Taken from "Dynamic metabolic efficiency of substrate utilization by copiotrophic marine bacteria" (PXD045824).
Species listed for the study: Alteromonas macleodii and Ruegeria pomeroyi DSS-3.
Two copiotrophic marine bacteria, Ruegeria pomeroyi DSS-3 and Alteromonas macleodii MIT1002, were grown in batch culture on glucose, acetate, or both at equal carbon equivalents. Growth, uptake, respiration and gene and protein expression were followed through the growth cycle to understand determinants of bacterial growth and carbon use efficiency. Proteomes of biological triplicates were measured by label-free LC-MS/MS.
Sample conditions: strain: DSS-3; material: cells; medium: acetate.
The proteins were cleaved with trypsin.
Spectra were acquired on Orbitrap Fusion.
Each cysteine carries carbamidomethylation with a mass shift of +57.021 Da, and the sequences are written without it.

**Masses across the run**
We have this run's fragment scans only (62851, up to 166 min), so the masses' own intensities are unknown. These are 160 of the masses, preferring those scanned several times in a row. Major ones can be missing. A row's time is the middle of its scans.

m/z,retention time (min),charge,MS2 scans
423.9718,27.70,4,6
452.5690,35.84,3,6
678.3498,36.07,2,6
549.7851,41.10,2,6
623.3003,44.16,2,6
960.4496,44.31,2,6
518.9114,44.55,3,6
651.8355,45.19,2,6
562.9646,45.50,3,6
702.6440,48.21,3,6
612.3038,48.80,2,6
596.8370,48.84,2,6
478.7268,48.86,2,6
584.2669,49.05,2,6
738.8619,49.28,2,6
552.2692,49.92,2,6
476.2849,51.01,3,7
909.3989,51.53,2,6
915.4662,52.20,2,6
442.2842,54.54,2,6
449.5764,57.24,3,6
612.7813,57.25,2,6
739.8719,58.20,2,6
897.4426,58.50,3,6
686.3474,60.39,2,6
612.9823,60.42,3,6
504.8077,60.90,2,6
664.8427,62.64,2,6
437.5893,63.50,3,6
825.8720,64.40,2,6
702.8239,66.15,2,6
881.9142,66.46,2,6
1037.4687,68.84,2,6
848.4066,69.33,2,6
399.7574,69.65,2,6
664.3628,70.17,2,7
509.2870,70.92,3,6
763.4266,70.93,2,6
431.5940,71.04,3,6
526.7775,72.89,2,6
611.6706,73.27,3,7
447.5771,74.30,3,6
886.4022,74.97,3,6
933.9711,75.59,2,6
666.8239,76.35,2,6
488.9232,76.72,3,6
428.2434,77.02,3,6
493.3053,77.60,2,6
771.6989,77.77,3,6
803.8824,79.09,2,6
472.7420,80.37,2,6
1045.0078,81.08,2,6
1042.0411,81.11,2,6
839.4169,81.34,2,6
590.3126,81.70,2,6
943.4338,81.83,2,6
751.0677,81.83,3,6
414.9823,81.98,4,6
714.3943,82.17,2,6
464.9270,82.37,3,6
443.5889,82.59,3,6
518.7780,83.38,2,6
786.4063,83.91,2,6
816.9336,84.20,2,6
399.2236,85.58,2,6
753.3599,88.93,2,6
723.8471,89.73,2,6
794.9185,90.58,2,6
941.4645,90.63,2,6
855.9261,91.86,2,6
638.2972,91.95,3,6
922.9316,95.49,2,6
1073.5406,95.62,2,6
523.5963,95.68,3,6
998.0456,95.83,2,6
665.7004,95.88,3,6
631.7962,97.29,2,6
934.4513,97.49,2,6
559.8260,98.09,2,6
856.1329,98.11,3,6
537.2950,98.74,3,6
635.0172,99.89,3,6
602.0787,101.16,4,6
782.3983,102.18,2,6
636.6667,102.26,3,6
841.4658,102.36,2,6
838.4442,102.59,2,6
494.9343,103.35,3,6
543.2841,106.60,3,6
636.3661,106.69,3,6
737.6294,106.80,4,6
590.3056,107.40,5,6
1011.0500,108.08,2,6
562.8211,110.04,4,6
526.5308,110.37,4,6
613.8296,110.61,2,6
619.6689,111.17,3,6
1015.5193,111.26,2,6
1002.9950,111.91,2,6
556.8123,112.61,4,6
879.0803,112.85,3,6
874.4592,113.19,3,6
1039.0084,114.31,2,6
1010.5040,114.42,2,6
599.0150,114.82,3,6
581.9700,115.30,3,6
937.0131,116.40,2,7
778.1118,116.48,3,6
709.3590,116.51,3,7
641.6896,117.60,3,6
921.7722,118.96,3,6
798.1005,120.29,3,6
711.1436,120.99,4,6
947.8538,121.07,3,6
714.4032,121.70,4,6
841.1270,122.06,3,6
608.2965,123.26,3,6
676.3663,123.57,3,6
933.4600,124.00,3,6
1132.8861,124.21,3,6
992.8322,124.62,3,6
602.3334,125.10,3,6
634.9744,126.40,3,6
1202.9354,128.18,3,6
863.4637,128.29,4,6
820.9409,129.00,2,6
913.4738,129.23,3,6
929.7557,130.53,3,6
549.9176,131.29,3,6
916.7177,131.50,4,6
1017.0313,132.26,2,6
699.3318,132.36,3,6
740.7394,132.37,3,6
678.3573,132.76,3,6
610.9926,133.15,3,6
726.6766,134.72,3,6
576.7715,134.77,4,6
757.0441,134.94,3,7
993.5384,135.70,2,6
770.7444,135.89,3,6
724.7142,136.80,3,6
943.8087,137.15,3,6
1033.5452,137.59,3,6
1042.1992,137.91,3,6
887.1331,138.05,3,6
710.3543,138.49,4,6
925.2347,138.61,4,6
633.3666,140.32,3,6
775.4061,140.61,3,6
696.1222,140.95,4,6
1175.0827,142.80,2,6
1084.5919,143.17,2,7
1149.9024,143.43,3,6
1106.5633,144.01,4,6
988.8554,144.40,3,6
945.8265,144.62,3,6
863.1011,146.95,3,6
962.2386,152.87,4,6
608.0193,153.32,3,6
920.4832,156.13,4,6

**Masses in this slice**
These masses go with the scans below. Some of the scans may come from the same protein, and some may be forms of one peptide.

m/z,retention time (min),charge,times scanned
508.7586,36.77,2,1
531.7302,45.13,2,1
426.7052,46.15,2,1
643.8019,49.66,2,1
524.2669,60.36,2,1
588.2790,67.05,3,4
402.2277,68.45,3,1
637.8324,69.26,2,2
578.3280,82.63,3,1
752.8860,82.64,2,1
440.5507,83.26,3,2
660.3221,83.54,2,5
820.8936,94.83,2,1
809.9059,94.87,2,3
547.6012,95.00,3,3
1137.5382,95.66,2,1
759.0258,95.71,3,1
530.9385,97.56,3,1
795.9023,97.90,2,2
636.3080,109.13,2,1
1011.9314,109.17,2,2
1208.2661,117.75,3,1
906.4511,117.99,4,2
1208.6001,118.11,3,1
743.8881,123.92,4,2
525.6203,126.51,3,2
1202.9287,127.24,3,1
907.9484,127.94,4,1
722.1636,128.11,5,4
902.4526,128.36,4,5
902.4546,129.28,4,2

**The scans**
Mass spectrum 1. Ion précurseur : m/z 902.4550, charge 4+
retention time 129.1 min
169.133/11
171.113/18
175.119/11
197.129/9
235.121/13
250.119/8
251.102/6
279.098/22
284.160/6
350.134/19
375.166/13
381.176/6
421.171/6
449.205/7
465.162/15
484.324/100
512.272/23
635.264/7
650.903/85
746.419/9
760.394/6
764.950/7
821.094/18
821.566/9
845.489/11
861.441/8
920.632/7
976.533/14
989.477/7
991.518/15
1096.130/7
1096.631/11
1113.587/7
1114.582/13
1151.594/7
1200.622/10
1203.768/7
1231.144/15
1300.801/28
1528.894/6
Rank 1: VAYDADPVSLDPHEQLSGGTLQLSHMVFDPLVR, probable
Protein: Oligopeptide/dipeptide ABC transporter, periplasmic substrate-binding protein (SPO3774, Q5LLZ1)
Annotated peaks: 171.113 -> b2; 175.119 -> y1; 284.160 -> int(PVS); 350.134 -> int(AYD); 421.171 -> int(AYDA); 449.205 -> b4; 465.162 -> int(YDAD); 484.324 -> y4; 512.272 -> int(PVSLD); 635.264 -> b6; 746.419 -> y6; 821.094 -> y22³⁺; 845.489 -> y7; 976.533 -> y8; 991.518 -> y27³⁺; 1113.587 -> y9; 1200.622 -> y10; 1231.144 -> y22²⁺

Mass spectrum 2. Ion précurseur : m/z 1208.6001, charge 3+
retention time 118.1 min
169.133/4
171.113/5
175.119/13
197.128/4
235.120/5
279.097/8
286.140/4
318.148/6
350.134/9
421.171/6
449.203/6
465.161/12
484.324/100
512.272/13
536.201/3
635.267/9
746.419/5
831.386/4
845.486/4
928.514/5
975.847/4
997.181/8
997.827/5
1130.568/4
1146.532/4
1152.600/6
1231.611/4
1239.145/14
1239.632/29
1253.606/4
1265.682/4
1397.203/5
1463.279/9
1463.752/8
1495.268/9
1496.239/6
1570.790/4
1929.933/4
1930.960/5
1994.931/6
Rank 1: VAYDADPVSLDPHEQLSGGTLQLSHM(+15.99)VFDPLVR selected as M+1, unlikely; alternatively VAYDADPVSLDPHEQ(+0.98)LSGGTLQLSHM(+15.99)VFDPLVR, unlikely; alternatively VAYDADPVSLDPHEQLSGGTLQ(+0.98)LSHM(+15.99)VFDPLVR, unlikely
Deamidation and a 13C precursor both add about 1 Da.
Protein: Oligopeptide/dipeptide ABC transporter, periplasmic substrate-binding protein (SPO3774, Q5LLZ1)
Annotated peaks for the first candidate: 169.133 -> int(PV-CO); 171.113 -> b2; 175.119 -> y1; 197.128 -> int(PV); 235.120 -> int(PH); 279.097 -> int(YD); 350.134 -> int(AYD); 421.171 -> int(AYDA); 449.203 -> b4; 465.161 -> int(YDAD); 484.324 -> y4; 512.272 -> int(PVSLD); 635.267 -> b6; 746.419 -> y6; 831.386 -> b8; 845.486 -> y7; 1146.532 -> b11

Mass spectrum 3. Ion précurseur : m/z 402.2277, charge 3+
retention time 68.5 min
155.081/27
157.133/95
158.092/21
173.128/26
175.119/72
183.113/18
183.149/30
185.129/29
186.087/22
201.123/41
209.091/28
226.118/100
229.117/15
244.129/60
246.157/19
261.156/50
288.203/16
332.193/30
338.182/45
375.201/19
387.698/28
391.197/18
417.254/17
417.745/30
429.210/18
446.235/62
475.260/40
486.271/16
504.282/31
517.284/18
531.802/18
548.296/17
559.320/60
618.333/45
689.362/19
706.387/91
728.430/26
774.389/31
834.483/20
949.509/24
Rank 1: AALDKFINANK, confident
Protein: Peptide chain release factor 3 (prfC, Q5LQ01)
Annotated peaks: 244.129 -> y2-NH3; 261.156 -> y2; 332.193 -> y3; 375.201 -> int(FIN); 391.197 -> int(DKF); 417.745 -> y7²⁺; 429.210 -> y4-NH3; 446.235 -> y4; 475.260 -> y8²⁺; 504.282 -> int(LDKF); 531.802 -> y9²⁺; 559.320 -> y5; 689.362 -> y6-NH3; 706.387 -> y6; 834.483 -> y7; 949.509 -> y8

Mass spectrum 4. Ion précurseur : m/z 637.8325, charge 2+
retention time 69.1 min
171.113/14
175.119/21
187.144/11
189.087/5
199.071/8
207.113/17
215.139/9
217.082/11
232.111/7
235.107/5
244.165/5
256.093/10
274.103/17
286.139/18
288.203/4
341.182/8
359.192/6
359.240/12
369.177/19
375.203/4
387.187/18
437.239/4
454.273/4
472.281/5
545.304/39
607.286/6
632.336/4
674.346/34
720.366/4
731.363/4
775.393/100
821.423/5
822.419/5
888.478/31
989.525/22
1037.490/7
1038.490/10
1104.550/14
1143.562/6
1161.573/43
Rank 1: IGDTLTEGEALR, confident
Protein: Peptide chain release factor 3 (prfC, Q5LQ01)
Annotated peaks: 171.113 -> b2; 175.119 -> y1; 187.144 -> int(TL-CO); 189.087 -> int(DT-CO); 199.071 -> int(DT-H2O); 215.139 -> int(TL); 217.082 -> int(DT); 256.093 -> int(GDT-H2O); 274.103 -> int(GDT); 286.139 -> b3; 288.203 -> y2; 359.192 -> a4; 359.240 -> y3; 369.177 -> b4-H2O; 387.187 -> b4; 545.304 -> y5; 674.346 -> y6; 775.393 -> y7; 888.478 -> y8; 989.525 -> y9; 1104.550 -> y10; 1143.562 -> y11-H2O; 1161.573 -> y11

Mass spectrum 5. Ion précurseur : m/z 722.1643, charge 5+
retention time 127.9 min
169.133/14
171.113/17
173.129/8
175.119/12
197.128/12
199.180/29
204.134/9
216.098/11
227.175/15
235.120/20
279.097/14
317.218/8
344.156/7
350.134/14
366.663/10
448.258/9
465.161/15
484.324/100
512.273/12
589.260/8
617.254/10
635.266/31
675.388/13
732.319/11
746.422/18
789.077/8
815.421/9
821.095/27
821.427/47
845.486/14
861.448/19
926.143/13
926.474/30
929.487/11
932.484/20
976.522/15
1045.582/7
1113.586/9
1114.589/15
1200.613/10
The same neutral mass as scan 1, in a different charge state. Shared peaks include scan 1's y1, y4, y6, y7, y8, y9, y10 and y22³⁺.
Rank 1: VAYDADPVSLDPHEQLSGGTLQLSHMVFDPLVR, probable
Protein: Oligopeptide/dipeptide ABC transporter, periplasmic substrate-binding protein (SPO3774, Q5LLZ1)
Annotated peaks: 169.133 -> int(PV-CO); 171.113 -> b2; 175.119 -> y1; 197.128 -> int(PV); 216.098 -> int(GGT); 235.120 -> int(PH); 279.097 -> int(YD); 350.134 -> int(AYD); 465.161 -> int(YDAD); 484.324 -> y4; 512.273 -> int(PVSLD); 617.254 -> b6-H2O; 635.266 -> b6; 732.319 -> b7; 746.422 -> y6; 821.095 -> y22³⁺; 821.427 -> y22³⁺ isotope; 845.486 -> y7; 926.143 -> y25³⁺; 926.474 -> y25³⁺ isotope; 976.522 -> y8; 1113.586 -> y9; 1200.613 -> y10
Looks chimeric with: ILEGFKPEYESTVSQQLADAGAVMLGK (4+, m/z 721.12): 204.134 -> y2; 227.175 -> b2; 317.218 -> y3; 448.258 -> y4; 675.388 -> y7; 861.448 -> y9; 932.484 -> y10

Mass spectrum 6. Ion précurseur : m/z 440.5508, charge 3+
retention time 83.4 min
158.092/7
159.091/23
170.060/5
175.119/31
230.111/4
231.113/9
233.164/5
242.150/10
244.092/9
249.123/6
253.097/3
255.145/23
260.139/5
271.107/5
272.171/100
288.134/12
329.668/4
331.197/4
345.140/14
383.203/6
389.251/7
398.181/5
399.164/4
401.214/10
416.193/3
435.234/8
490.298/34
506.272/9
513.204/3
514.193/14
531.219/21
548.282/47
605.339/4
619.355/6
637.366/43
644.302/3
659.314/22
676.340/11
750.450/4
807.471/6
Rank 1: WTQDLQFEPR, confident
Protein: Oligopeptide/dipeptide ABC transporter, periplasmic substrate-binding protein (SPO3774, Q5LLZ1)
Annotated peaks: 158.092 -> y1-NH3; 159.091 -> immonium W; 175.119 -> y1; 230.111 -> int(TQ); 244.092 -> int(QD); 255.145 -> y2-NH3; 260.139 -> a2; 272.171 -> y2; 288.134 -> b2; 329.668 -> y5-H2O²⁺; 345.140 -> int(TQD); 383.203 -> y3-H2O; 398.181 -> b3-H2O; 399.164 -> b3-NH3; 401.214 -> y3; 416.193 -> b3; 513.204 -> b4-H2O; 514.193 -> b4-NH3; 531.219 -> b4; 548.282 -> y4; 644.302 -> b5; 659.314 -> y5-NH3; 676.340 -> y5
Looks chimeric with: AGLFTTLR (2+, m/z 439.76): 242.150 -> b3; 389.251 -> y3; 490.298 -> y4; 637.366 -> y5; 750.450 -> y6; 807.471 -> y7

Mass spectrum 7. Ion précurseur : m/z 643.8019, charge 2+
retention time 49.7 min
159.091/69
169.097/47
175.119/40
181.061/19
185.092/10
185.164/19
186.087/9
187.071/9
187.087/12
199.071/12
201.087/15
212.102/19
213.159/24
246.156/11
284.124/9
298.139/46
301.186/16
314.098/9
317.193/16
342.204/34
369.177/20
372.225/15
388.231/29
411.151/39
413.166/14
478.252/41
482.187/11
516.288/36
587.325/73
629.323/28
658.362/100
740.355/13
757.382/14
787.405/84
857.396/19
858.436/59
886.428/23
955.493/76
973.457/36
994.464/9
Rank 1: ESDPAEAAQAAAR, confident
Protein: Peptidase M23 domain-containing protein (SPO3811, Q5LLW0)
Annotated peaks: 169.097 -> int(PA); 175.119 -> y1; 199.071 -> b2-H2O; 201.087 -> int(AE); 246.156 -> y2; 284.124 -> int(DPA); 298.139 -> int(PAE); 314.098 -> b3-H2O; 317.193 -> y3; 369.177 -> int(PAEA); 388.231 -> y4; 411.151 -> b4-H2O; 413.166 -> int(DPAE); 478.252 -> y10²⁺; 482.187 -> b5-H2O; 516.288 -> y5; 587.325 -> y6; 658.362 -> y7; 787.405 -> y8; 858.436 -> y9; 955.493 -> y10

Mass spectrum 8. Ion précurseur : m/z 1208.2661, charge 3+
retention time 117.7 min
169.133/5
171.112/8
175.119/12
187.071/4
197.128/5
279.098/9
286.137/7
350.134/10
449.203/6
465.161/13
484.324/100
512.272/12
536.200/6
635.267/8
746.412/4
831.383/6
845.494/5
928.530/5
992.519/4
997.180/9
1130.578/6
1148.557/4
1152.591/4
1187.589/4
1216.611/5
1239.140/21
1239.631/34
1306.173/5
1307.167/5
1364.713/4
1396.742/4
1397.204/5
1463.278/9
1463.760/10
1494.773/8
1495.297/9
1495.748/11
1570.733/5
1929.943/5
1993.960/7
Compared with scan 1, the neutral mass is about 15.99 Da heavier. Shared peaks include that scan's b2, b4, b6, y1, y4, y6 and y7. Shifted by that mass, divided by the ion's charge: scan 1's y8 to 992.519, y10 to 1216.611, y22²⁺ to 1239.140.
Rank 1: VAYDADPVSLDPHEQLSGGTLQLSHM(+15.99)VFDPLVR, probable
Protein: Oligopeptide/dipeptide ABC transporter, periplasmic substrate-binding protein (SPO3774, Q5LLZ1)
Annotated peaks: 169.133 -> int(PV-CO); 171.112 -> b2; 175.119 -> y1; 187.071 -> int(DA); 197.128 -> int(PV); 279.098 -> int(YD); 350.134 -> int(AYD); 449.203 -> b4; 465.161 -> int(YDAD); 484.324 -> y4; 512.272 -> int(PVSLD); 635.267 -> b6; 746.412 -> y6; 831.383 -> b8; 845.494 -> y7; 928.530 -> y8-CH4SO; 992.519 -> y8; 1216.611 -> y10; 1239.140 -> y22²⁺; 1239.631 -> y22²⁺ isotope; 1494.773 -> y27²⁺

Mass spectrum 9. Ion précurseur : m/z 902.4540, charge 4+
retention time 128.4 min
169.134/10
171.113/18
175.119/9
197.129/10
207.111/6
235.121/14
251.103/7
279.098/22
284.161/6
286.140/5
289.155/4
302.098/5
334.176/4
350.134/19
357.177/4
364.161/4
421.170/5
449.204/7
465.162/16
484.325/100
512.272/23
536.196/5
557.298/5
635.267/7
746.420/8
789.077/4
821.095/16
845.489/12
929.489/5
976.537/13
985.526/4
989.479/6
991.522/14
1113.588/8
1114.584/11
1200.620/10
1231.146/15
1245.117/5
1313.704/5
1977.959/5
The same neutral mass as scan 5, in a different charge state and at about the same time. Shared peaks include scan 5's y1, y4, y6, y7, y8, y9, y10 and y22³⁺.
Rank 1: VAYDADPVSLDPHEQLSGGTLQLSHMVFDPLVR, probable
Protein: Oligopeptide/dipeptide ABC transporter, periplasmic substrate-binding protein (SPO3774, Q5LLZ1)
Annotated peaks: 169.134 -> int(PV-CO); 171.113 -> b2; 175.119 -> y1; 197.129 -> int(PV); 235.121 -> int(PH); 251.103 -> int(YD-CO); 279.098 -> int(YD); 284.161 -> int(PVS); 302.098 -> int(DAD); 334.176 -> b3; 350.134 -> int(AYD); 364.161 -> int(PHE); 421.170 -> int(AYDA); 449.204 -> b4; 465.162 -> int(YDAD); 484.325 -> y4; 512.272 -> int(PVSLD); 557.298 -> y9²⁺; 635.267 -> b6; 746.420 -> y6; 821.095 -> y22³⁺; 845.489 -> y7; 976.537 -> y8; 985.526 -> y18²⁺; 991.522 -> y27³⁺; 1113.588 -> y9; 1114.584 -> y9 isotope; 1200.620 -> y10; 1231.146 -> y22²⁺; 1313.704 -> y11

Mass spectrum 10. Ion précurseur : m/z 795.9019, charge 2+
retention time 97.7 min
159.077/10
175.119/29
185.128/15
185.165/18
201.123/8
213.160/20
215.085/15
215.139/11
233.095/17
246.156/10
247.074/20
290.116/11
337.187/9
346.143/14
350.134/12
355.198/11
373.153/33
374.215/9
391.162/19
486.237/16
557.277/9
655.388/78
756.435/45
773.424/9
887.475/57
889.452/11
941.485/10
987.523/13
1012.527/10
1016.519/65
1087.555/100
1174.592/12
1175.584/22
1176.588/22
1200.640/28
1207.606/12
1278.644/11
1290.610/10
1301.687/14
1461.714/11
Rank 1: SAMTLAEMTPALQAR, confident
Protein: Peptidase M23 domain-containing protein (SPO3811, Q5LLW0)
Annotated peaks: 159.077 -> b2; 175.119 -> y1; 185.128 -> int(LA); 215.085 -> int(MT-H2O); 215.139 -> int(TL); 233.095 -> int(MT); 246.156 -> y2; 290.116 -> b3; 373.153 -> b4-H2O; 374.215 -> y3; 391.162 -> b4; 486.237 -> b5-H2O; 557.277 -> b6-H2O; 655.388 -> y6; 756.435 -> y7; 887.475 -> y8; 1016.519 -> y9; 1087.555 -> y10; 1200.640 -> y11; 1301.687 -> y12

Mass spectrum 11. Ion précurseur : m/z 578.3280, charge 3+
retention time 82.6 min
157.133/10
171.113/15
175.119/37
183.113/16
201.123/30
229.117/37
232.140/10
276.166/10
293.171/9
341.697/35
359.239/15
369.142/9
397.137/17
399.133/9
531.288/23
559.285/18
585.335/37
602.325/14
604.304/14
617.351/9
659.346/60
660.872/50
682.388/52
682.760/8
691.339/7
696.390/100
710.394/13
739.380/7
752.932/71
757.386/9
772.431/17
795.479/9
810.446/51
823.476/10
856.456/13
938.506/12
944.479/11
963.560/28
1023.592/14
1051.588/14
Rank 1: LDIASNRPALPPEIAR, confident
Protein: Peptide chain release factor 3 (prfC, Q5LQ01)
Annotated peaks: 175.119 -> y1; 201.123 -> a2; 229.117 -> b2; 293.171 -> y5²⁺; 341.697 -> y6²⁺; 359.239 -> y3; 585.335 -> y5; 617.351 -> y11²⁺; 660.872 -> y12²⁺; 682.388 -> y6; 696.390 -> y13²⁺; 752.932 -> y14²⁺; 810.446 -> y15²⁺; 938.506 -> b9; 963.560 -> y9; 1023.592 -> a10; 1051.588 -> b10

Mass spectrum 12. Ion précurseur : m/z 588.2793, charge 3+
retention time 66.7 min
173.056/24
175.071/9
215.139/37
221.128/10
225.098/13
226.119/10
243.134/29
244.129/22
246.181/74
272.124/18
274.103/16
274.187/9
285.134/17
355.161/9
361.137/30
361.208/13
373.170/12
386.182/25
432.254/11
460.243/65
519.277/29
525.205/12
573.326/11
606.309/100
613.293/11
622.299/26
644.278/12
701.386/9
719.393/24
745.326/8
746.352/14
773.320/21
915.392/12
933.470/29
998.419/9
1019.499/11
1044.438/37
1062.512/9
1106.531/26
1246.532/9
Rank 1: DGVTFHSGNELSSADVK, confident
Protein: Oligopeptide/dipeptide ABC transporter, periplasmic substrate-binding protein (SPO3774, Q5LLZ1)
Annotated peaks: 173.056 -> b2; 175.071 -> int(SS); 215.139 -> int(EL-CO); 225.098 -> int(HS); 243.134 -> int(EL); 244.129 -> a3; 246.181 -> y2; 272.124 -> b3; 274.103 -> int(SAD); 285.134 -> int(FH); 355.161 -> b4-H2O; 361.137 -> int(SSAD); 361.208 -> y3; 373.170 -> b4; 386.182 -> int(TFH); 519.277 -> y5; 606.309 -> y6; 613.293 -> y12-H2O²⁺; 622.299 -> y12²⁺; 701.386 -> y7-H2O; 719.393 -> y7; 746.352 -> y14²⁺; 915.392 -> b9; 1019.499 -> y10; 1044.438 -> b10; 1106.531 -> y11

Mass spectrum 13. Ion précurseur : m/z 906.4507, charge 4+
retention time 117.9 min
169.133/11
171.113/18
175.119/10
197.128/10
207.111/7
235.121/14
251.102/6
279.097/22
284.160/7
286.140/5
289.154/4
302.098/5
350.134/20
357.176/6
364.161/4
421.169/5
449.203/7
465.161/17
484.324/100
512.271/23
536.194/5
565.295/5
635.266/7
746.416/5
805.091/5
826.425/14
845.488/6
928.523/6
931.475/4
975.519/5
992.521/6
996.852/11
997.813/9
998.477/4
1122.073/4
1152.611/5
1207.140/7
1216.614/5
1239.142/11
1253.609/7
The same neutral mass as scan 8, in a different charge state and at about the same time. Shared peaks include that scan's b6, y1, y4, y6, y7, y8, y10 and y22²⁺.
Rank 1: VAYDADPVSLDPHEQLSGGTLQLSHM(+15.99)VFDPLVR, probable
Protein: Oligopeptide/dipeptide ABC transporter, periplasmic substrate-binding protein (SPO3774, Q5LLZ1)
Annotated peaks: 169.133 -> int(PV-CO); 171.113 -> b2; 175.119 -> y1; 197.128 -> int(PV); 235.121 -> int(PH); 251.102 -> int(YD-CO); 279.097 -> int(YD); 284.160 -> int(PVS); 302.098 -> int(DAD); 350.134 -> int(AYD); 364.161 -> int(PHE); 421.169 -> int(AYDA); 449.203 -> b4; 465.161 -> int(YDAD); 484.324 -> y4; 512.271 -> int(PVSLD); 565.295 -> y9²⁺; 635.266 -> b6; 746.416 -> y6; 826.425 -> y22³⁺; 845.488 -> y7; 928.523 -> y8-CH4SO; 931.475 -> y25³⁺; 992.521 -> y8; 996.852 -> y27³⁺; 1122.073 -> y20²⁺; 1152.611 -> y10-CH4SO; 1207.140 -> y22-CH4SO²⁺; 1216.614 -> y10; 1239.142 -> y22²⁺

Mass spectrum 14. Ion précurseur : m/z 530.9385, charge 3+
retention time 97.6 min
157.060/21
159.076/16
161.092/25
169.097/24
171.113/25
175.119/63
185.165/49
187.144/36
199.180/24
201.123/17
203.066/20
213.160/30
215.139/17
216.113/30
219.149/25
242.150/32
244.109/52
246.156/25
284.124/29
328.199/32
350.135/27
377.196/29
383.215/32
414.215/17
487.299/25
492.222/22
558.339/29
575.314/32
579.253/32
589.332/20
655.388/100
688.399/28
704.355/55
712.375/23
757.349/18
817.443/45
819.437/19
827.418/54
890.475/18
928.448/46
Same neutral mass as scan 10, at another charge and at about the same time. Shared peaks include scan 10's b2, y1, y2 and y6.
Rank 1: SAMTLAEMTPALQAR, probable
Protein: Peptidase M23 domain-containing protein (SPO3811, Q5LLW0)
Annotated peaks: 159.076 -> b2; 175.119 -> y1; 246.156 -> y2; 328.199 -> y6²⁺; 487.299 -> y4; 558.339 -> y5; 655.388 -> y6

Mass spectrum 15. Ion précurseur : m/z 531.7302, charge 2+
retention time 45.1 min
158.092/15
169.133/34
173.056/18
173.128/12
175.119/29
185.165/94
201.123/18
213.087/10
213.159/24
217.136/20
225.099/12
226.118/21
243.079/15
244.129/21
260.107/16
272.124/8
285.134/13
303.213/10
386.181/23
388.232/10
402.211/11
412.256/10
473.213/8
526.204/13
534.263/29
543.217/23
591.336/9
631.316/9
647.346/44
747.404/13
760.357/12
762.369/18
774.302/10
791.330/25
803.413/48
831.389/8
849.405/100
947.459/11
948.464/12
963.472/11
Rank 1: DGVTFHSGNE, possible
Protein: Oligopeptide/dipeptide ABC transporter, periplasmic substrate-binding protein (SPO3774, Q5LLZ1), if the peptide is right
Annotated peaks: 173.056 -> b2; 244.129 -> a3; 272.124 -> b3; 543.217 -> y5; 774.302 -> y7-NH3; 791.330 -> y7

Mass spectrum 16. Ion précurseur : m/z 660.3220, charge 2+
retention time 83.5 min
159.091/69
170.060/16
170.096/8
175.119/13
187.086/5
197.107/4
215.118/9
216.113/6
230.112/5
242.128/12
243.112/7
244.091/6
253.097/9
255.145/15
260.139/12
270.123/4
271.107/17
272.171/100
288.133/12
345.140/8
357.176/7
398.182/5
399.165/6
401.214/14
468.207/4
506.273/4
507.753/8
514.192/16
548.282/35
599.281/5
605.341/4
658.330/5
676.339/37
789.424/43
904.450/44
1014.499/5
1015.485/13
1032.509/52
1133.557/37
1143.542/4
The same neutral mass as scan 6, in a different charge state and at about the same time. The peaks in common include that scan's b2, y1, y2, y3, y4 and y5.
Rank 1: WTQDLQFEPR, confident
Protein: Oligopeptide/dipeptide ABC transporter, periplasmic substrate-binding protein (SPO3774, Q5LLZ1)
Annotated peaks: 159.091 -> immonium W; 175.119 -> y1; 230.112 -> int(TQ); 244.091 -> int(QD); 255.145 -> y2-NH3; 260.139 -> a2; 270.123 -> b2-H2O; 272.171 -> y2; 288.133 -> b2; 345.140 -> int(TQD); 357.176 -> int(QDL); 398.182 -> b3-H2O; 399.165 -> b3-NH3; 401.214 -> y3; 507.753 -> y8-H2O²⁺; 514.192 -> b4-NH3; 548.282 -> y4; 658.330 -> y5-H2O; 676.339 -> y5; 789.424 -> y6; 904.450 -> y7; 1014.499 -> y8-H2O; 1015.485 -> y8-NH3; 1032.509 -> y8; 1133.557 -> y9

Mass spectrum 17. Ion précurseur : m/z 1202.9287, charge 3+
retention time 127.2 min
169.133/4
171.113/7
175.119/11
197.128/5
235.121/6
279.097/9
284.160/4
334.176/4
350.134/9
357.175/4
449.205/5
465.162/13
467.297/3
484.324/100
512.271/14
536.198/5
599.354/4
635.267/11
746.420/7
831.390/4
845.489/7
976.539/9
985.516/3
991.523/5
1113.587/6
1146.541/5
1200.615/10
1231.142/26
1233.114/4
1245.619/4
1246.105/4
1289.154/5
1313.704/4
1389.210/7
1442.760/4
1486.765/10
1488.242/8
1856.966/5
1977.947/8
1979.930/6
The same neutral mass as scan 5, in a different charge state. Shared peaks include scan 5's b6, y1, y4, y6, y7, y8, y9 and y10.
Rank 1: VAYDADPVSLDPHEQLSGGTLQLSHMVFDPLVR, confident
Protein: Oligopeptide/dipeptide ABC transporter, periplasmic substrate-binding protein (SPO3774, Q5LLZ1)
Annotated peaks: 169.133 -> int(PV-CO); 171.113 -> b2; 175.119 -> y1; 197.128 -> int(PV); 235.121 -> int(PH); 279.097 -> int(YD); 284.160 -> int(PVS); 334.176 -> b3; 350.134 -> int(AYD); 449.205 -> b4; 465.162 -> int(YDAD); 467.297 -> y4-NH3; 484.324 -> y4; 512.271 -> int(PVSLD); 599.354 -> y5; 635.267 -> b6; 746.420 -> y6; 831.390 -> b8; 845.489 -> y7; 976.539 -> y8; 1113.587 -> y9; 1146.541 -> b11; 1200.615 -> y10; 1231.142 -> y22²⁺; 1313.704 -> y11; 1486.765 -> y27²⁺; 1856.966 -> y17

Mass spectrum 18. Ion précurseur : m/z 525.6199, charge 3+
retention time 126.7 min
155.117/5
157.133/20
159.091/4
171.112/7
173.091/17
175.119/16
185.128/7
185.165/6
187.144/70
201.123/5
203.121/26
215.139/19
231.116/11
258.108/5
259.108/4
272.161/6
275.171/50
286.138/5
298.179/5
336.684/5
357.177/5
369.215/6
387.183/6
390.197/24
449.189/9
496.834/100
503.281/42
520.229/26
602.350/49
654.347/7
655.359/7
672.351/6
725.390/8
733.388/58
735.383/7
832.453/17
Rank 1: TLTAVDAAVMVIDGAK, confident
Protein: Peptide chain release factor 3 (prfC, Q5LQ01)
Annotated peaks: 171.112 -> int(AV); 173.091 -> int(TA); 187.144 -> a2; 201.123 -> y2-NH3; 203.121 -> int(VM-CO); 215.139 -> b2; 231.116 -> int(VM); 258.108 -> int(DAA); 272.161 -> int(TAV); 275.171 -> y3; 286.138 -> int(AVD); 298.179 -> b3-H2O; 357.177 -> int(AVDA); 369.215 -> b4-H2O; 390.197 -> y4; 503.281 -> y5; 602.350 -> y6; 654.347 -> b7-H2O; 672.351 -> b7; 733.388 -> y7; 832.453 -> y8

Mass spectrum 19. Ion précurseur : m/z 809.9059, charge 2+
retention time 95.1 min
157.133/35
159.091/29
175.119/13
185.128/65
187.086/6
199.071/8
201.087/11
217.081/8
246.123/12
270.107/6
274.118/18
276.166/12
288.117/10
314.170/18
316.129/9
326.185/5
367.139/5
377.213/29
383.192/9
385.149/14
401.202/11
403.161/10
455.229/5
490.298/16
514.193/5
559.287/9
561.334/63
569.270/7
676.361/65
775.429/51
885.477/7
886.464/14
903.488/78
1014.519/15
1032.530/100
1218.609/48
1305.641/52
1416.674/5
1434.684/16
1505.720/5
Rank 1: LAESWEQVDALTTR, confident
Protein: Oligopeptide/dipeptide ABC transporter, periplasmic substrate-binding protein (SPO3774, Q5LLZ1)
Annotated peaks: 157.133 -> a2; 159.091 -> immonium W; 175.119 -> y1; 185.128 -> b2; 199.071 -> int(ES-H2O); 201.087 -> int(AE); 217.081 -> int(ES); 246.123 -> int(SW-CO); 270.107 -> int(AES-H2O); 274.118 -> int(SW); 276.166 -> y2; 288.117 -> int(AES); 314.170 -> b3; 316.129 -> int(WE); 377.213 -> y3; 383.192 -> b4-H2O; 385.149 -> int(ESW-H2O); 401.202 -> b4; 403.161 -> int(ESW); 490.298 -> y4; 561.334 -> y5; 569.270 -> b5-H2O; 676.361 -> y6; 775.429 -> y7; 885.477 -> y8-H2O; 886.464 -> y8-NH3; 903.488 -> y8; 1014.519 -> y9-H2O; 1032.530 -> y9; 1218.609 -> y10; 1305.641 -> y11; 1416.674 -> y12-H2O; 1434.684 -> y12; 1505.720 -> y13

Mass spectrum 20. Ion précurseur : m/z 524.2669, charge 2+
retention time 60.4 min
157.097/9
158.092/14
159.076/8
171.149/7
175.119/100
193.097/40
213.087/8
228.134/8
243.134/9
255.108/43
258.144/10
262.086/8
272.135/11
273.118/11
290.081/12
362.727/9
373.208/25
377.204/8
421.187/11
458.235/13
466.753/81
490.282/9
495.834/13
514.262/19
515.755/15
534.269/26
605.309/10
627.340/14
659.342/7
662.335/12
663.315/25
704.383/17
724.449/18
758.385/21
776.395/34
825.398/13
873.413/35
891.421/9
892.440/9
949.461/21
Rank 1: DRLELMDR, confident
Protein: Peptide chain release factor 3 (prfC, Q5LQ01)
Annotated peaks: 158.092 -> y1-NH3; 175.119 -> y1; 243.134 -> int(LE); 255.108 -> b2-NH3; 272.135 -> b2; 273.118 -> y2-NH3; 421.187 -> y3; 458.235 -> y7-NH3²⁺; 466.753 -> y7²⁺; 514.262 -> b4; 515.755 -> precursor-NH3²⁺; 534.269 -> y4; 627.340 -> b5; 663.315 -> y5; 758.385 -> b6; 776.395 -> y6; 873.413 -> b7

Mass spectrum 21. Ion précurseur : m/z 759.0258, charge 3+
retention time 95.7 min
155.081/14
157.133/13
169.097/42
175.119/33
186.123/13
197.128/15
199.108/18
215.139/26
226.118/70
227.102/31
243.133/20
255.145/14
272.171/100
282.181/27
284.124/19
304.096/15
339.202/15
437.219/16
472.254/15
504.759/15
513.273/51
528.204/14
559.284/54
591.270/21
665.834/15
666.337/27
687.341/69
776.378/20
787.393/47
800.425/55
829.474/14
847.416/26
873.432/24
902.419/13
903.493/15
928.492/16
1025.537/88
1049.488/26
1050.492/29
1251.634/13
Rank 1: ELMDGIGSYGPEPQIQSAEPR selected as M+1, confident
Protein: Peptide chain release factor 3 (prfC, Q5LQ01)
Annotated peaks: 155.081 -> int(GP); 175.119 -> y1; 199.108 -> int(PE-CO); 215.139 -> a2; 226.118 -> int(PQ); 227.102 -> int(PE); 243.133 -> b2; 255.145 -> y2-NH3; 272.171 -> y2; 284.124 -> int(GPE); 304.096 -> int(MDG); 339.202 -> int(PQI); 472.254 -> y4; 504.759 -> y9-NH3²⁺; 513.273 -> y9²⁺; 559.284 -> y5; 687.341 -> y6; 800.425 -> y7; 928.492 -> y8; 1025.537 -> y9; 1251.634 -> y11

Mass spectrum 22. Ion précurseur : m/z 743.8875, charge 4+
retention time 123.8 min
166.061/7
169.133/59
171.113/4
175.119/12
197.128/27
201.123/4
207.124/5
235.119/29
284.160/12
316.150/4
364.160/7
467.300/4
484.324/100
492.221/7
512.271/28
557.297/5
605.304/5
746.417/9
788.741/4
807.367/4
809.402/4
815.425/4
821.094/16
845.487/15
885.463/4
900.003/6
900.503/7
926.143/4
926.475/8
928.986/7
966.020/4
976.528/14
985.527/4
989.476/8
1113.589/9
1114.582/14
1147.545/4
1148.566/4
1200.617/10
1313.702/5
Relative to scan 17, the neutral mass is about 634.24 Da lighter. The peaks in common include scan 17's y1, y4, y6, y7, y8, y9, y10 and y11.
Rank 1: PVSLDPHEQLSGGTLQLSHMVFDPLVR, confident
Protein: Oligopeptide/dipeptide ABC transporter, periplasmic substrate-binding protein (SPO3774, Q5LLZ1)
Annotated peaks: 169.133 -> a2; 175.119 -> y1; 197.128 -> b2; 201.123 -> int(SL); 207.124 -> int(PH-CO); 235.119 -> int(PH); 284.160 -> b3; 316.150 -> int(SLD); 364.160 -> int(PHE); 467.300 -> y4-NH3; 484.324 -> y4; 492.221 -> int(PHEQ); 512.271 -> b5; 557.297 -> y9²⁺; 605.304 -> int(PHEQL); 746.417 -> y6; 788.741 -> y21³⁺; 821.094 -> y22³⁺; 845.487 -> y7; 885.463 -> y16²⁺; 926.143 -> y25³⁺; 926.475 -> y25³⁺ isotope; 928.986 -> y17²⁺; 976.528 -> y8; 985.527 -> y18²⁺; 1113.589 -> y9; 1200.617 -> y10; 1313.702 -> y11

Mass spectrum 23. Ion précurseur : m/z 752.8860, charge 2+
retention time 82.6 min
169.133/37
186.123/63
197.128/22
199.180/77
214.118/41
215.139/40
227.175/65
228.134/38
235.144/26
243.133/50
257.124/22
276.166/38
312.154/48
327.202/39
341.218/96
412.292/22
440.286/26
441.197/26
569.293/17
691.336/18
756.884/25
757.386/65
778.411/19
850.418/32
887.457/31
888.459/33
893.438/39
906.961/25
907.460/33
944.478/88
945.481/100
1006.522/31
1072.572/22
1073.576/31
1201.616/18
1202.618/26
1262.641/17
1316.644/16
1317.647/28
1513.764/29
Rank 1: LEAGQLDAATASMVK, probable
Protein: Acyl-CoA dehydrogenase (acdA-2, Q5LVW3)
Annotated peaks: 215.139 -> a2; 243.133 -> b2; 778.411 -> y8; 893.438 -> y9; 1006.522 -> y10; 1262.641 -> y13

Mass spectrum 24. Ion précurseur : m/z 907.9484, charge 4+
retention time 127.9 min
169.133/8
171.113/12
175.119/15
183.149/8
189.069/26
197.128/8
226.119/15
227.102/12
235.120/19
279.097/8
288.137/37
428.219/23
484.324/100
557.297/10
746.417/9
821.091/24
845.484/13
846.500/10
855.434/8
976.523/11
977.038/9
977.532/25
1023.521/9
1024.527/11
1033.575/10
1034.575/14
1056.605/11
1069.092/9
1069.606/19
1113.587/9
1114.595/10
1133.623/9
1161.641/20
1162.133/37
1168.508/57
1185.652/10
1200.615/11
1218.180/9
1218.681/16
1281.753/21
Rank 1: VAYDADPVSLDPHEQLSGGTLQLSHMVFDPLVR + a sodium ion in place of a proton (+21.982 Da) (site open), possible
Protein: Oligopeptide/dipeptide ABC transporter, periplasmic substrate-binding protein (SPO3774, Q5LLZ1), if the peptide is right
Annotated peaks: 171.113 -> b2; 175.119 -> y1; 484.324 -> y4; 557.297 -> y9²⁺; 746.417 -> y6; 821.091 -> y22³⁺; 845.484 -> y7; 976.523 -> y8; 1113.587 -> y9; 1114.595 -> y9 isotope; 1168.508 -> b11; 1200.615 -> y10

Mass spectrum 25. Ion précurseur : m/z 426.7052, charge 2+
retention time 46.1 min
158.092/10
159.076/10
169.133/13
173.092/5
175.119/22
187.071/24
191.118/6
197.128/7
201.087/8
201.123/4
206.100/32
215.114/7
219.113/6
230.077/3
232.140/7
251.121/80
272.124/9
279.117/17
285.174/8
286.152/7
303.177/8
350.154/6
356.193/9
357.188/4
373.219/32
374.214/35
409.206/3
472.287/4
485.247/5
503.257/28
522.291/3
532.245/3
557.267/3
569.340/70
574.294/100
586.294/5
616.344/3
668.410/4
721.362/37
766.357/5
Rank 1: MFAEAAGR, confident
Protein: Acyl-CoA dehydrogenase (acdA-2, Q5LVW3)
Annotated peaks: 158.092 -> y1-NH3; 173.092 -> int(AE-CO); 175.119 -> y1; 191.118 -> int(FA-CO); 201.087 -> int(AE); 215.114 -> y2-NH3; 219.113 -> int(FA); 232.140 -> y2; 251.121 -> a2; 272.124 -> int(AEA); 279.117 -> b2; 286.152 -> y3-NH3; 303.177 -> y3; 350.154 -> b3; 357.188 -> y4-NH3; 374.214 -> y4; 485.247 -> y5-H2O; 503.257 -> y5; 557.267 -> y6-NH3; 574.294 -> y6; 721.362 -> y7

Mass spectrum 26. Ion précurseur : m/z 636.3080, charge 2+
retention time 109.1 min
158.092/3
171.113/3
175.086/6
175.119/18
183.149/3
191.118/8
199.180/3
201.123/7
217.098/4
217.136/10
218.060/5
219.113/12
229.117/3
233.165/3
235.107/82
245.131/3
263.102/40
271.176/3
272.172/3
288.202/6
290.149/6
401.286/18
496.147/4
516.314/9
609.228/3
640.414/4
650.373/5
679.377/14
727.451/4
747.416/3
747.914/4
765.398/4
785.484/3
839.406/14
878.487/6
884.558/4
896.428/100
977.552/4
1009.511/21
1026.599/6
Rank 1: DFIGCYDILR, confident
Protein: Peptide chain release factor 3 (prfC, Q5LQ01)
Annotated peaks: 158.092 -> y1-NH3; 171.113 -> int(IG); 175.119 -> y1; 201.123 -> int(DI-CO); 218.060 -> int(GC); 229.117 -> int(DI); 235.107 -> a2; 263.102 -> b2; 271.176 -> y2-NH3; 288.202 -> y2; 401.286 -> y3; 496.147 -> int(GCYD); 516.314 -> y4; 679.377 -> y5; 839.406 -> y6; 896.428 -> y7; 1009.511 -> y8

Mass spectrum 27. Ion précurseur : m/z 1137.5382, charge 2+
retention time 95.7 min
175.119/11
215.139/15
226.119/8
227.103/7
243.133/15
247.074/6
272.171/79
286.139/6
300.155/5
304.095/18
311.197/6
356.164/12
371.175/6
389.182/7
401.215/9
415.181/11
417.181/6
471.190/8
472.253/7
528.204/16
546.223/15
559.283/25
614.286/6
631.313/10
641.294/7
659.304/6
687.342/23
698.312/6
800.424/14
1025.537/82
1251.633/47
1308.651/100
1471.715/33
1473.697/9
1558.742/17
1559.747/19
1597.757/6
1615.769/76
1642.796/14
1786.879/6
Rank 1: ELMDGIGSYGPEPQIQSAEPR, confident
Protein: Peptide chain release factor 3 (prfC, Q5LQ01)
Annotated peaks: 175.119 -> y1; 215.139 -> a2; 226.119 -> int(PQ); 227.103 -> int(PE); 243.133 -> b2; 247.074 -> int(MD); 272.171 -> y2; 286.139 -> int(DGI); 304.095 -> int(MDG); 356.164 -> b3-H2O; 401.215 -> y3; 417.181 -> int(LMDG); 471.190 -> b4-H2O; 472.253 -> y4; 546.223 -> b5; 559.283 -> y5; 631.313 -> a6; 641.294 -> b6-H2O; 659.304 -> b6; 687.342 -> y6; 698.312 -> b7-H2O; 800.424 -> y7; 1025.537 -> y9; 1251.633 -> y11; 1308.651 -> y12; 1471.715 -> y13; 1558.742 -> y14; 1559.747 -> y14 isotope; 1597.757 -> y15-H2O; 1615.769 -> y15

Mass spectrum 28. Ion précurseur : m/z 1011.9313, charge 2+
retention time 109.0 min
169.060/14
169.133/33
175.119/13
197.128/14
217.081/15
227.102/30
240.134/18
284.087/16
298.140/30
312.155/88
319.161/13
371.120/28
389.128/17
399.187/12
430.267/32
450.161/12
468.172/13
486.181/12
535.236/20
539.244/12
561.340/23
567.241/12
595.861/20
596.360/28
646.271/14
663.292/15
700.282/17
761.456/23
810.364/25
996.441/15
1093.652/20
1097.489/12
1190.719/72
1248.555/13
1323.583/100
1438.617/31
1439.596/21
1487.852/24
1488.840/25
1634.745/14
Rank 1: EGDSPVDPETWFQTDKDG, confident
Protein: Peptidase M23 domain-containing protein (SPO3811, Q5LLW0)
Annotated peaks: 169.060 -> b2-H2O; 169.133 -> int(PV-CO); 197.128 -> int(PV); 217.081 -> int(TD); 227.102 -> int(PE); 284.087 -> b3-H2O; 312.155 -> int(PVD); 319.161 -> y3; 371.120 -> b4-H2O; 389.128 -> b4; 399.187 -> int(DSPV); 468.172 -> b5-H2O; 486.181 -> b5; 535.236 -> y5; 567.241 -> b6-H2O; 646.271 -> y6-NH3; 663.292 -> y6; 700.282 -> b7; 810.364 -> y7; 996.441 -> y8; 1097.489 -> y9; 1323.583 -> y11; 1438.617 -> y12; 1634.745 -> y14

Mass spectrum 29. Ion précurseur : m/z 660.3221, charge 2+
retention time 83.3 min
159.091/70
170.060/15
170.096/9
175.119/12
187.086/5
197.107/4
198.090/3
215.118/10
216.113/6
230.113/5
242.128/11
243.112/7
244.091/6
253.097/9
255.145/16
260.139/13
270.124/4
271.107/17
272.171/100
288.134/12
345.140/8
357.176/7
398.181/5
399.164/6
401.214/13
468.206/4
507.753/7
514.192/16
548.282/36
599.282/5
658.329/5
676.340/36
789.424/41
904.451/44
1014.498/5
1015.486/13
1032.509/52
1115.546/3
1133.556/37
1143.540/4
Same precursor as scan 16 and at about the same time. The peaks in common include that scan's y2, y3, y4, y5, y6, y7, y8 and y9.
Rank 1: WTQDLQFEPR, confident
Protein: Oligopeptide/dipeptide ABC transporter, periplasmic substrate-binding protein (SPO3774, Q5LLZ1)
Annotated peaks: 159.091 -> immonium W; 175.119 -> y1; 230.113 -> int(TQ); 244.091 -> int(QD); 255.145 -> y2-NH3; 260.139 -> a2; 270.124 -> b2-H2O; 272.171 -> y2; 288.134 -> b2; 345.140 -> int(TQD); 357.176 -> int(QDL); 398.181 -> b3-H2O; 399.164 -> b3-NH3; 401.214 -> y3; 507.753 -> y8-H2O²⁺; 514.192 -> b4-NH3; 548.282 -> y4; 658.329 -> y5-H2O; 676.340 -> y5; 789.424 -> y6; 904.451 -> y7; 1014.498 -> y8-H2O; 1015.486 -> y8-NH3; 1032.509 -> y8; 1115.546 -> y9-H2O; 1133.556 -> y9

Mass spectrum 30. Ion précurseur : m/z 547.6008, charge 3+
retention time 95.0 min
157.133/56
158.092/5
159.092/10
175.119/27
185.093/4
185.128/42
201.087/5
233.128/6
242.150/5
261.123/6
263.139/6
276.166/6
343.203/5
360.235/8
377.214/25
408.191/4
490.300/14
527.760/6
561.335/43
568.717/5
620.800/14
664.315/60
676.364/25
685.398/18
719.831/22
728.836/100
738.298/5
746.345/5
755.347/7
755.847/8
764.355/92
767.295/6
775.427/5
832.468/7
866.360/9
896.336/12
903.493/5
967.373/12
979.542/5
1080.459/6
Against scan 19, the neutral mass is about 21.98 Da heavier. Shared peaks include that scan's y1, y2, y3, y4, y5, y6, y7 and y8.
Rank 1: LAESWEQVDALTTR plus a sodium ion in place of a proton (+21.982 Da), site not determined, probable
Protein: Oligopeptide/dipeptide ABC transporter, periplasmic substrate-binding protein (SPO3774, Q5LLZ1)
Annotated peaks: 157.133 -> a2; 158.092 -> y1-NH3; 159.092 -> immonium W; 175.119 -> y1; 185.128 -> b2; 201.087 -> int(AE); 276.166 -> y2; 377.214 -> y3; 490.300 -> y4; 527.760 -> y9²⁺; 561.335 -> y5; 620.800 -> y10²⁺; 664.315 -> y11²⁺; 676.364 -> y6; 719.831 -> y12-H2O²⁺; 728.836 -> y12²⁺; 755.347 -> y13-H2O²⁺; 755.847 -> y13-NH3²⁺; 764.355 -> y13²⁺; 775.427 -> y7; 866.360 -> b7; 903.493 -> y8; 1080.459 -> b9

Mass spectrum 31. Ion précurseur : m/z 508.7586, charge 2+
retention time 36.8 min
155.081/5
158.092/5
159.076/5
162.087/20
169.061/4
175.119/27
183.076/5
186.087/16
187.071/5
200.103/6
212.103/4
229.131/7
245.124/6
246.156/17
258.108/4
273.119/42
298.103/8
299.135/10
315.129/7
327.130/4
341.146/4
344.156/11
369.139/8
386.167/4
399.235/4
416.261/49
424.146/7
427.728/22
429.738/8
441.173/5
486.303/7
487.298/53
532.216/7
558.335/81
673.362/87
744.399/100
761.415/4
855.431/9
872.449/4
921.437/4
Rank 1: SGQADAAGIAR, confident
Protein: Peptidase M23 domain-containing protein (SPO3811, Q5LLW0)
Annotated peaks: 158.092 -> y1-NH3; 159.076 -> int(AD-CO); 175.119 -> y1; 186.087 -> int(GQ); 187.071 -> int(AD); 200.103 -> int(QA); 229.131 -> y2-NH3; 245.124 -> a3; 246.156 -> y2; 258.108 -> int(ADA); 273.119 -> b3; 315.129 -> int(QAD); 327.130 -> b4-NH3; 344.156 -> b4; 386.167 -> int(QADA); 399.235 -> y4-NH3; 416.261 -> y4; 427.728 -> y9-H2O²⁺; 441.173 -> b5-H2O; 487.298 -> y5; 558.335 -> y6; 673.362 -> y7; 744.399 -> y8; 855.431 -> y9-NH3

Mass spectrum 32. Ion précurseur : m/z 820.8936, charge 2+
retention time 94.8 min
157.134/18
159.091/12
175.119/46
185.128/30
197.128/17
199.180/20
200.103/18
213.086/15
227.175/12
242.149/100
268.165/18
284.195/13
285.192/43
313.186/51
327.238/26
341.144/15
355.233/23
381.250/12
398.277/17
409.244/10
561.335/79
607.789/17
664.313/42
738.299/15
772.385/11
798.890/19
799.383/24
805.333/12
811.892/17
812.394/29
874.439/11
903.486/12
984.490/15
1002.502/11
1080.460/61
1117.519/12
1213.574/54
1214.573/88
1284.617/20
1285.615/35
Rank 1: no peptide assigned

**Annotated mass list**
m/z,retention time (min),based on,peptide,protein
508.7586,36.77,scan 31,SGQADAAGIAR,Peptidase M23 domain-containing protein (Q5LLW0)
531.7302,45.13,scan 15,DGVTFHSGNE (uncertain),"Oligopeptide/dipeptide ABC transporter, periplasmic substrate-binding protein (Q5LLZ1), if the peptide is right"
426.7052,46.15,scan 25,MFAEAAGR,acdA-2
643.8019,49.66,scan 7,ESDPAEAAQAAAR,Peptidase M23 domain-containing protein (Q5LLW0)
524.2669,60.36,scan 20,DRLELMDR,prfC
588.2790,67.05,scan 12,DGVTFHSGNELSSADVK,"Oligopeptide/dipeptide ABC transporter, periplasmic substrate-binding protein (Q5LLZ1)"
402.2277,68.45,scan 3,AALDKFINANK,prfC
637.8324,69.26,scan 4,IGDTLTEGEALR,prfC
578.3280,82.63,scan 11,LDIASNRPALPPEIAR,prfC
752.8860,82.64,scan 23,LEAGQLDAATASMVK,acdA-2
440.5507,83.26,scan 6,WTQDLQFEPR,"Oligopeptide/dipeptide ABC transporter, periplasmic substrate-binding protein (Q5LLZ1)"
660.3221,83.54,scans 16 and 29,WTQDLQFEPR,"Oligopeptide/dipeptide ABC transporter, periplasmic substrate-binding protein (Q5LLZ1)"
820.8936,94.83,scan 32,no label,-
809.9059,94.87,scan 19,LAESWEQVDALTTR,"Oligopeptide/dipeptide ABC transporter, periplasmic substrate-binding protein (Q5LLZ1)"
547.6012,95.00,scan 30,LAESWEQVDALTTR with a sodium ion in place of a proton (+21.982 Da) (unlocalised),"Oligopeptide/dipeptide ABC transporter, periplasmic substrate-binding protein (Q5LLZ1)"
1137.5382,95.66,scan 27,ELMDGIGSYGPEPQIQSAEPR,prfC
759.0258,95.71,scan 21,ELMDGIGSYGPEPQIQSAEPR selected as M+1,prfC
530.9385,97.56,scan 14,SAMTLAEMTPALQAR,Peptidase M23 domain-containing protein (Q5LLW0)
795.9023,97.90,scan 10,SAMTLAEMTPALQAR,Peptidase M23 domain-containing protein (Q5LLW0)
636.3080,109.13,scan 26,DFIGCYDILR,prfC
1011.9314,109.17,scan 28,EGDSPVDPETWFQTDKDG,Peptidase M23 domain-containing protein (Q5LLW0)
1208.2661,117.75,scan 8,VAYDADPVSLDPHEQLSGGTLQLSHM(+15.99)VFDPLVR,"Oligopeptide/dipeptide ABC transporter, periplasmic substrate-binding protein (Q5LLZ1)"
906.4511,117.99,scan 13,VAYDADPVSLDPHEQLSGGTLQLSHM(+15.99)VFDPLVR,"Oligopeptide/dipeptide ABC transporter, periplasmic substrate-binding protein (Q5LLZ1)"
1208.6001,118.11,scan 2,VAYDADPVSLDPHEQLSGGTLQLSHM(+15.99)VFDPLVR selected as M+1 (uncertain),"Oligopeptide/dipeptide ABC transporter, periplasmic substrate-binding protein (Q5LLZ1)"
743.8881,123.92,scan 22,PVSLDPHEQLSGGTLQLSHMVFDPLVR,"Oligopeptide/dipeptide ABC transporter, periplasmic substrate-binding protein (Q5LLZ1)"
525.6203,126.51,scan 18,TLTAVDAAVMVIDGAK,prfC
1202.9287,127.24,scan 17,VAYDADPVSLDPHEQLSGGTLQLSHMVFDPLVR,"Oligopeptide/dipeptide ABC transporter, periplasmic substrate-binding protein (Q5LLZ1)"
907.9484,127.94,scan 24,"VAYDADPVSLDPHEQLSGGTLQLSHMVFDPLVR and a sodium ion in place of a proton (+21.982 Da), position not fixed by the fragments (only a guess)","Oligopeptide/dipeptide ABC transporter, periplasmic substrate-binding protein (Q5LLZ1), if the peptide is right"
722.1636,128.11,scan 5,VAYDADPVSLDPHEQLSGGTLQLSHMVFDPLVR,"Oligopeptide/dipeptide ABC transporter, periplasmic substrate-binding protein (Q5LLZ1)"
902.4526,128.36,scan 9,VAYDADPVSLDPHEQLSGGTLQLSHMVFDPLVR,"Oligopeptide/dipeptide ABC transporter, periplasmic substrate-binding protein (Q5LLZ1)"
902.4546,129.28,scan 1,VAYDADPVSLDPHEQLSGGTLQLSHMVFDPLVR,"Oligopeptide/dipeptide ABC transporter, periplasmic substrate-binding protein (Q5LLZ1)"

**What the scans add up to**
- Scans 1, 2, 5, 6, 8, 9, 12, 13, 16, 17, 19, 22, 29 and 30: 5 peptides of Oligopeptide/dipeptide ABC transporter, periplasmic substrate-binding protein (SPO3774, Q5LLZ1). These scans cover residues 30-86 and 91-107 of its 519 residues. Scans 15 and 24 may belong here too.
- Scans 3, 4, 11, 18, 20, 21, 26 and 27: 7 peptides of Peptide chain release factor 3 (prfC, Q5LQ01). These scans cover residues 2-17, 107-122, 183-200, 272-292, 380-391 and 484-494 of its 535 residues.
- Scans 7, 10, 14, 28 and 31: 4 peptides of Peptidase M23 domain-containing protein (SPO3811, Q5LLW0). These scans cover residues 21-33, 125-139, 250-260 and 361-378 of its 378 residues.
- Scans 23 and 25: 2 peptides of Acyl-CoA dehydrogenase (acdA-2, Q5LVW3). These scans cover residues 17-24 and 312-326 of its 385 residues.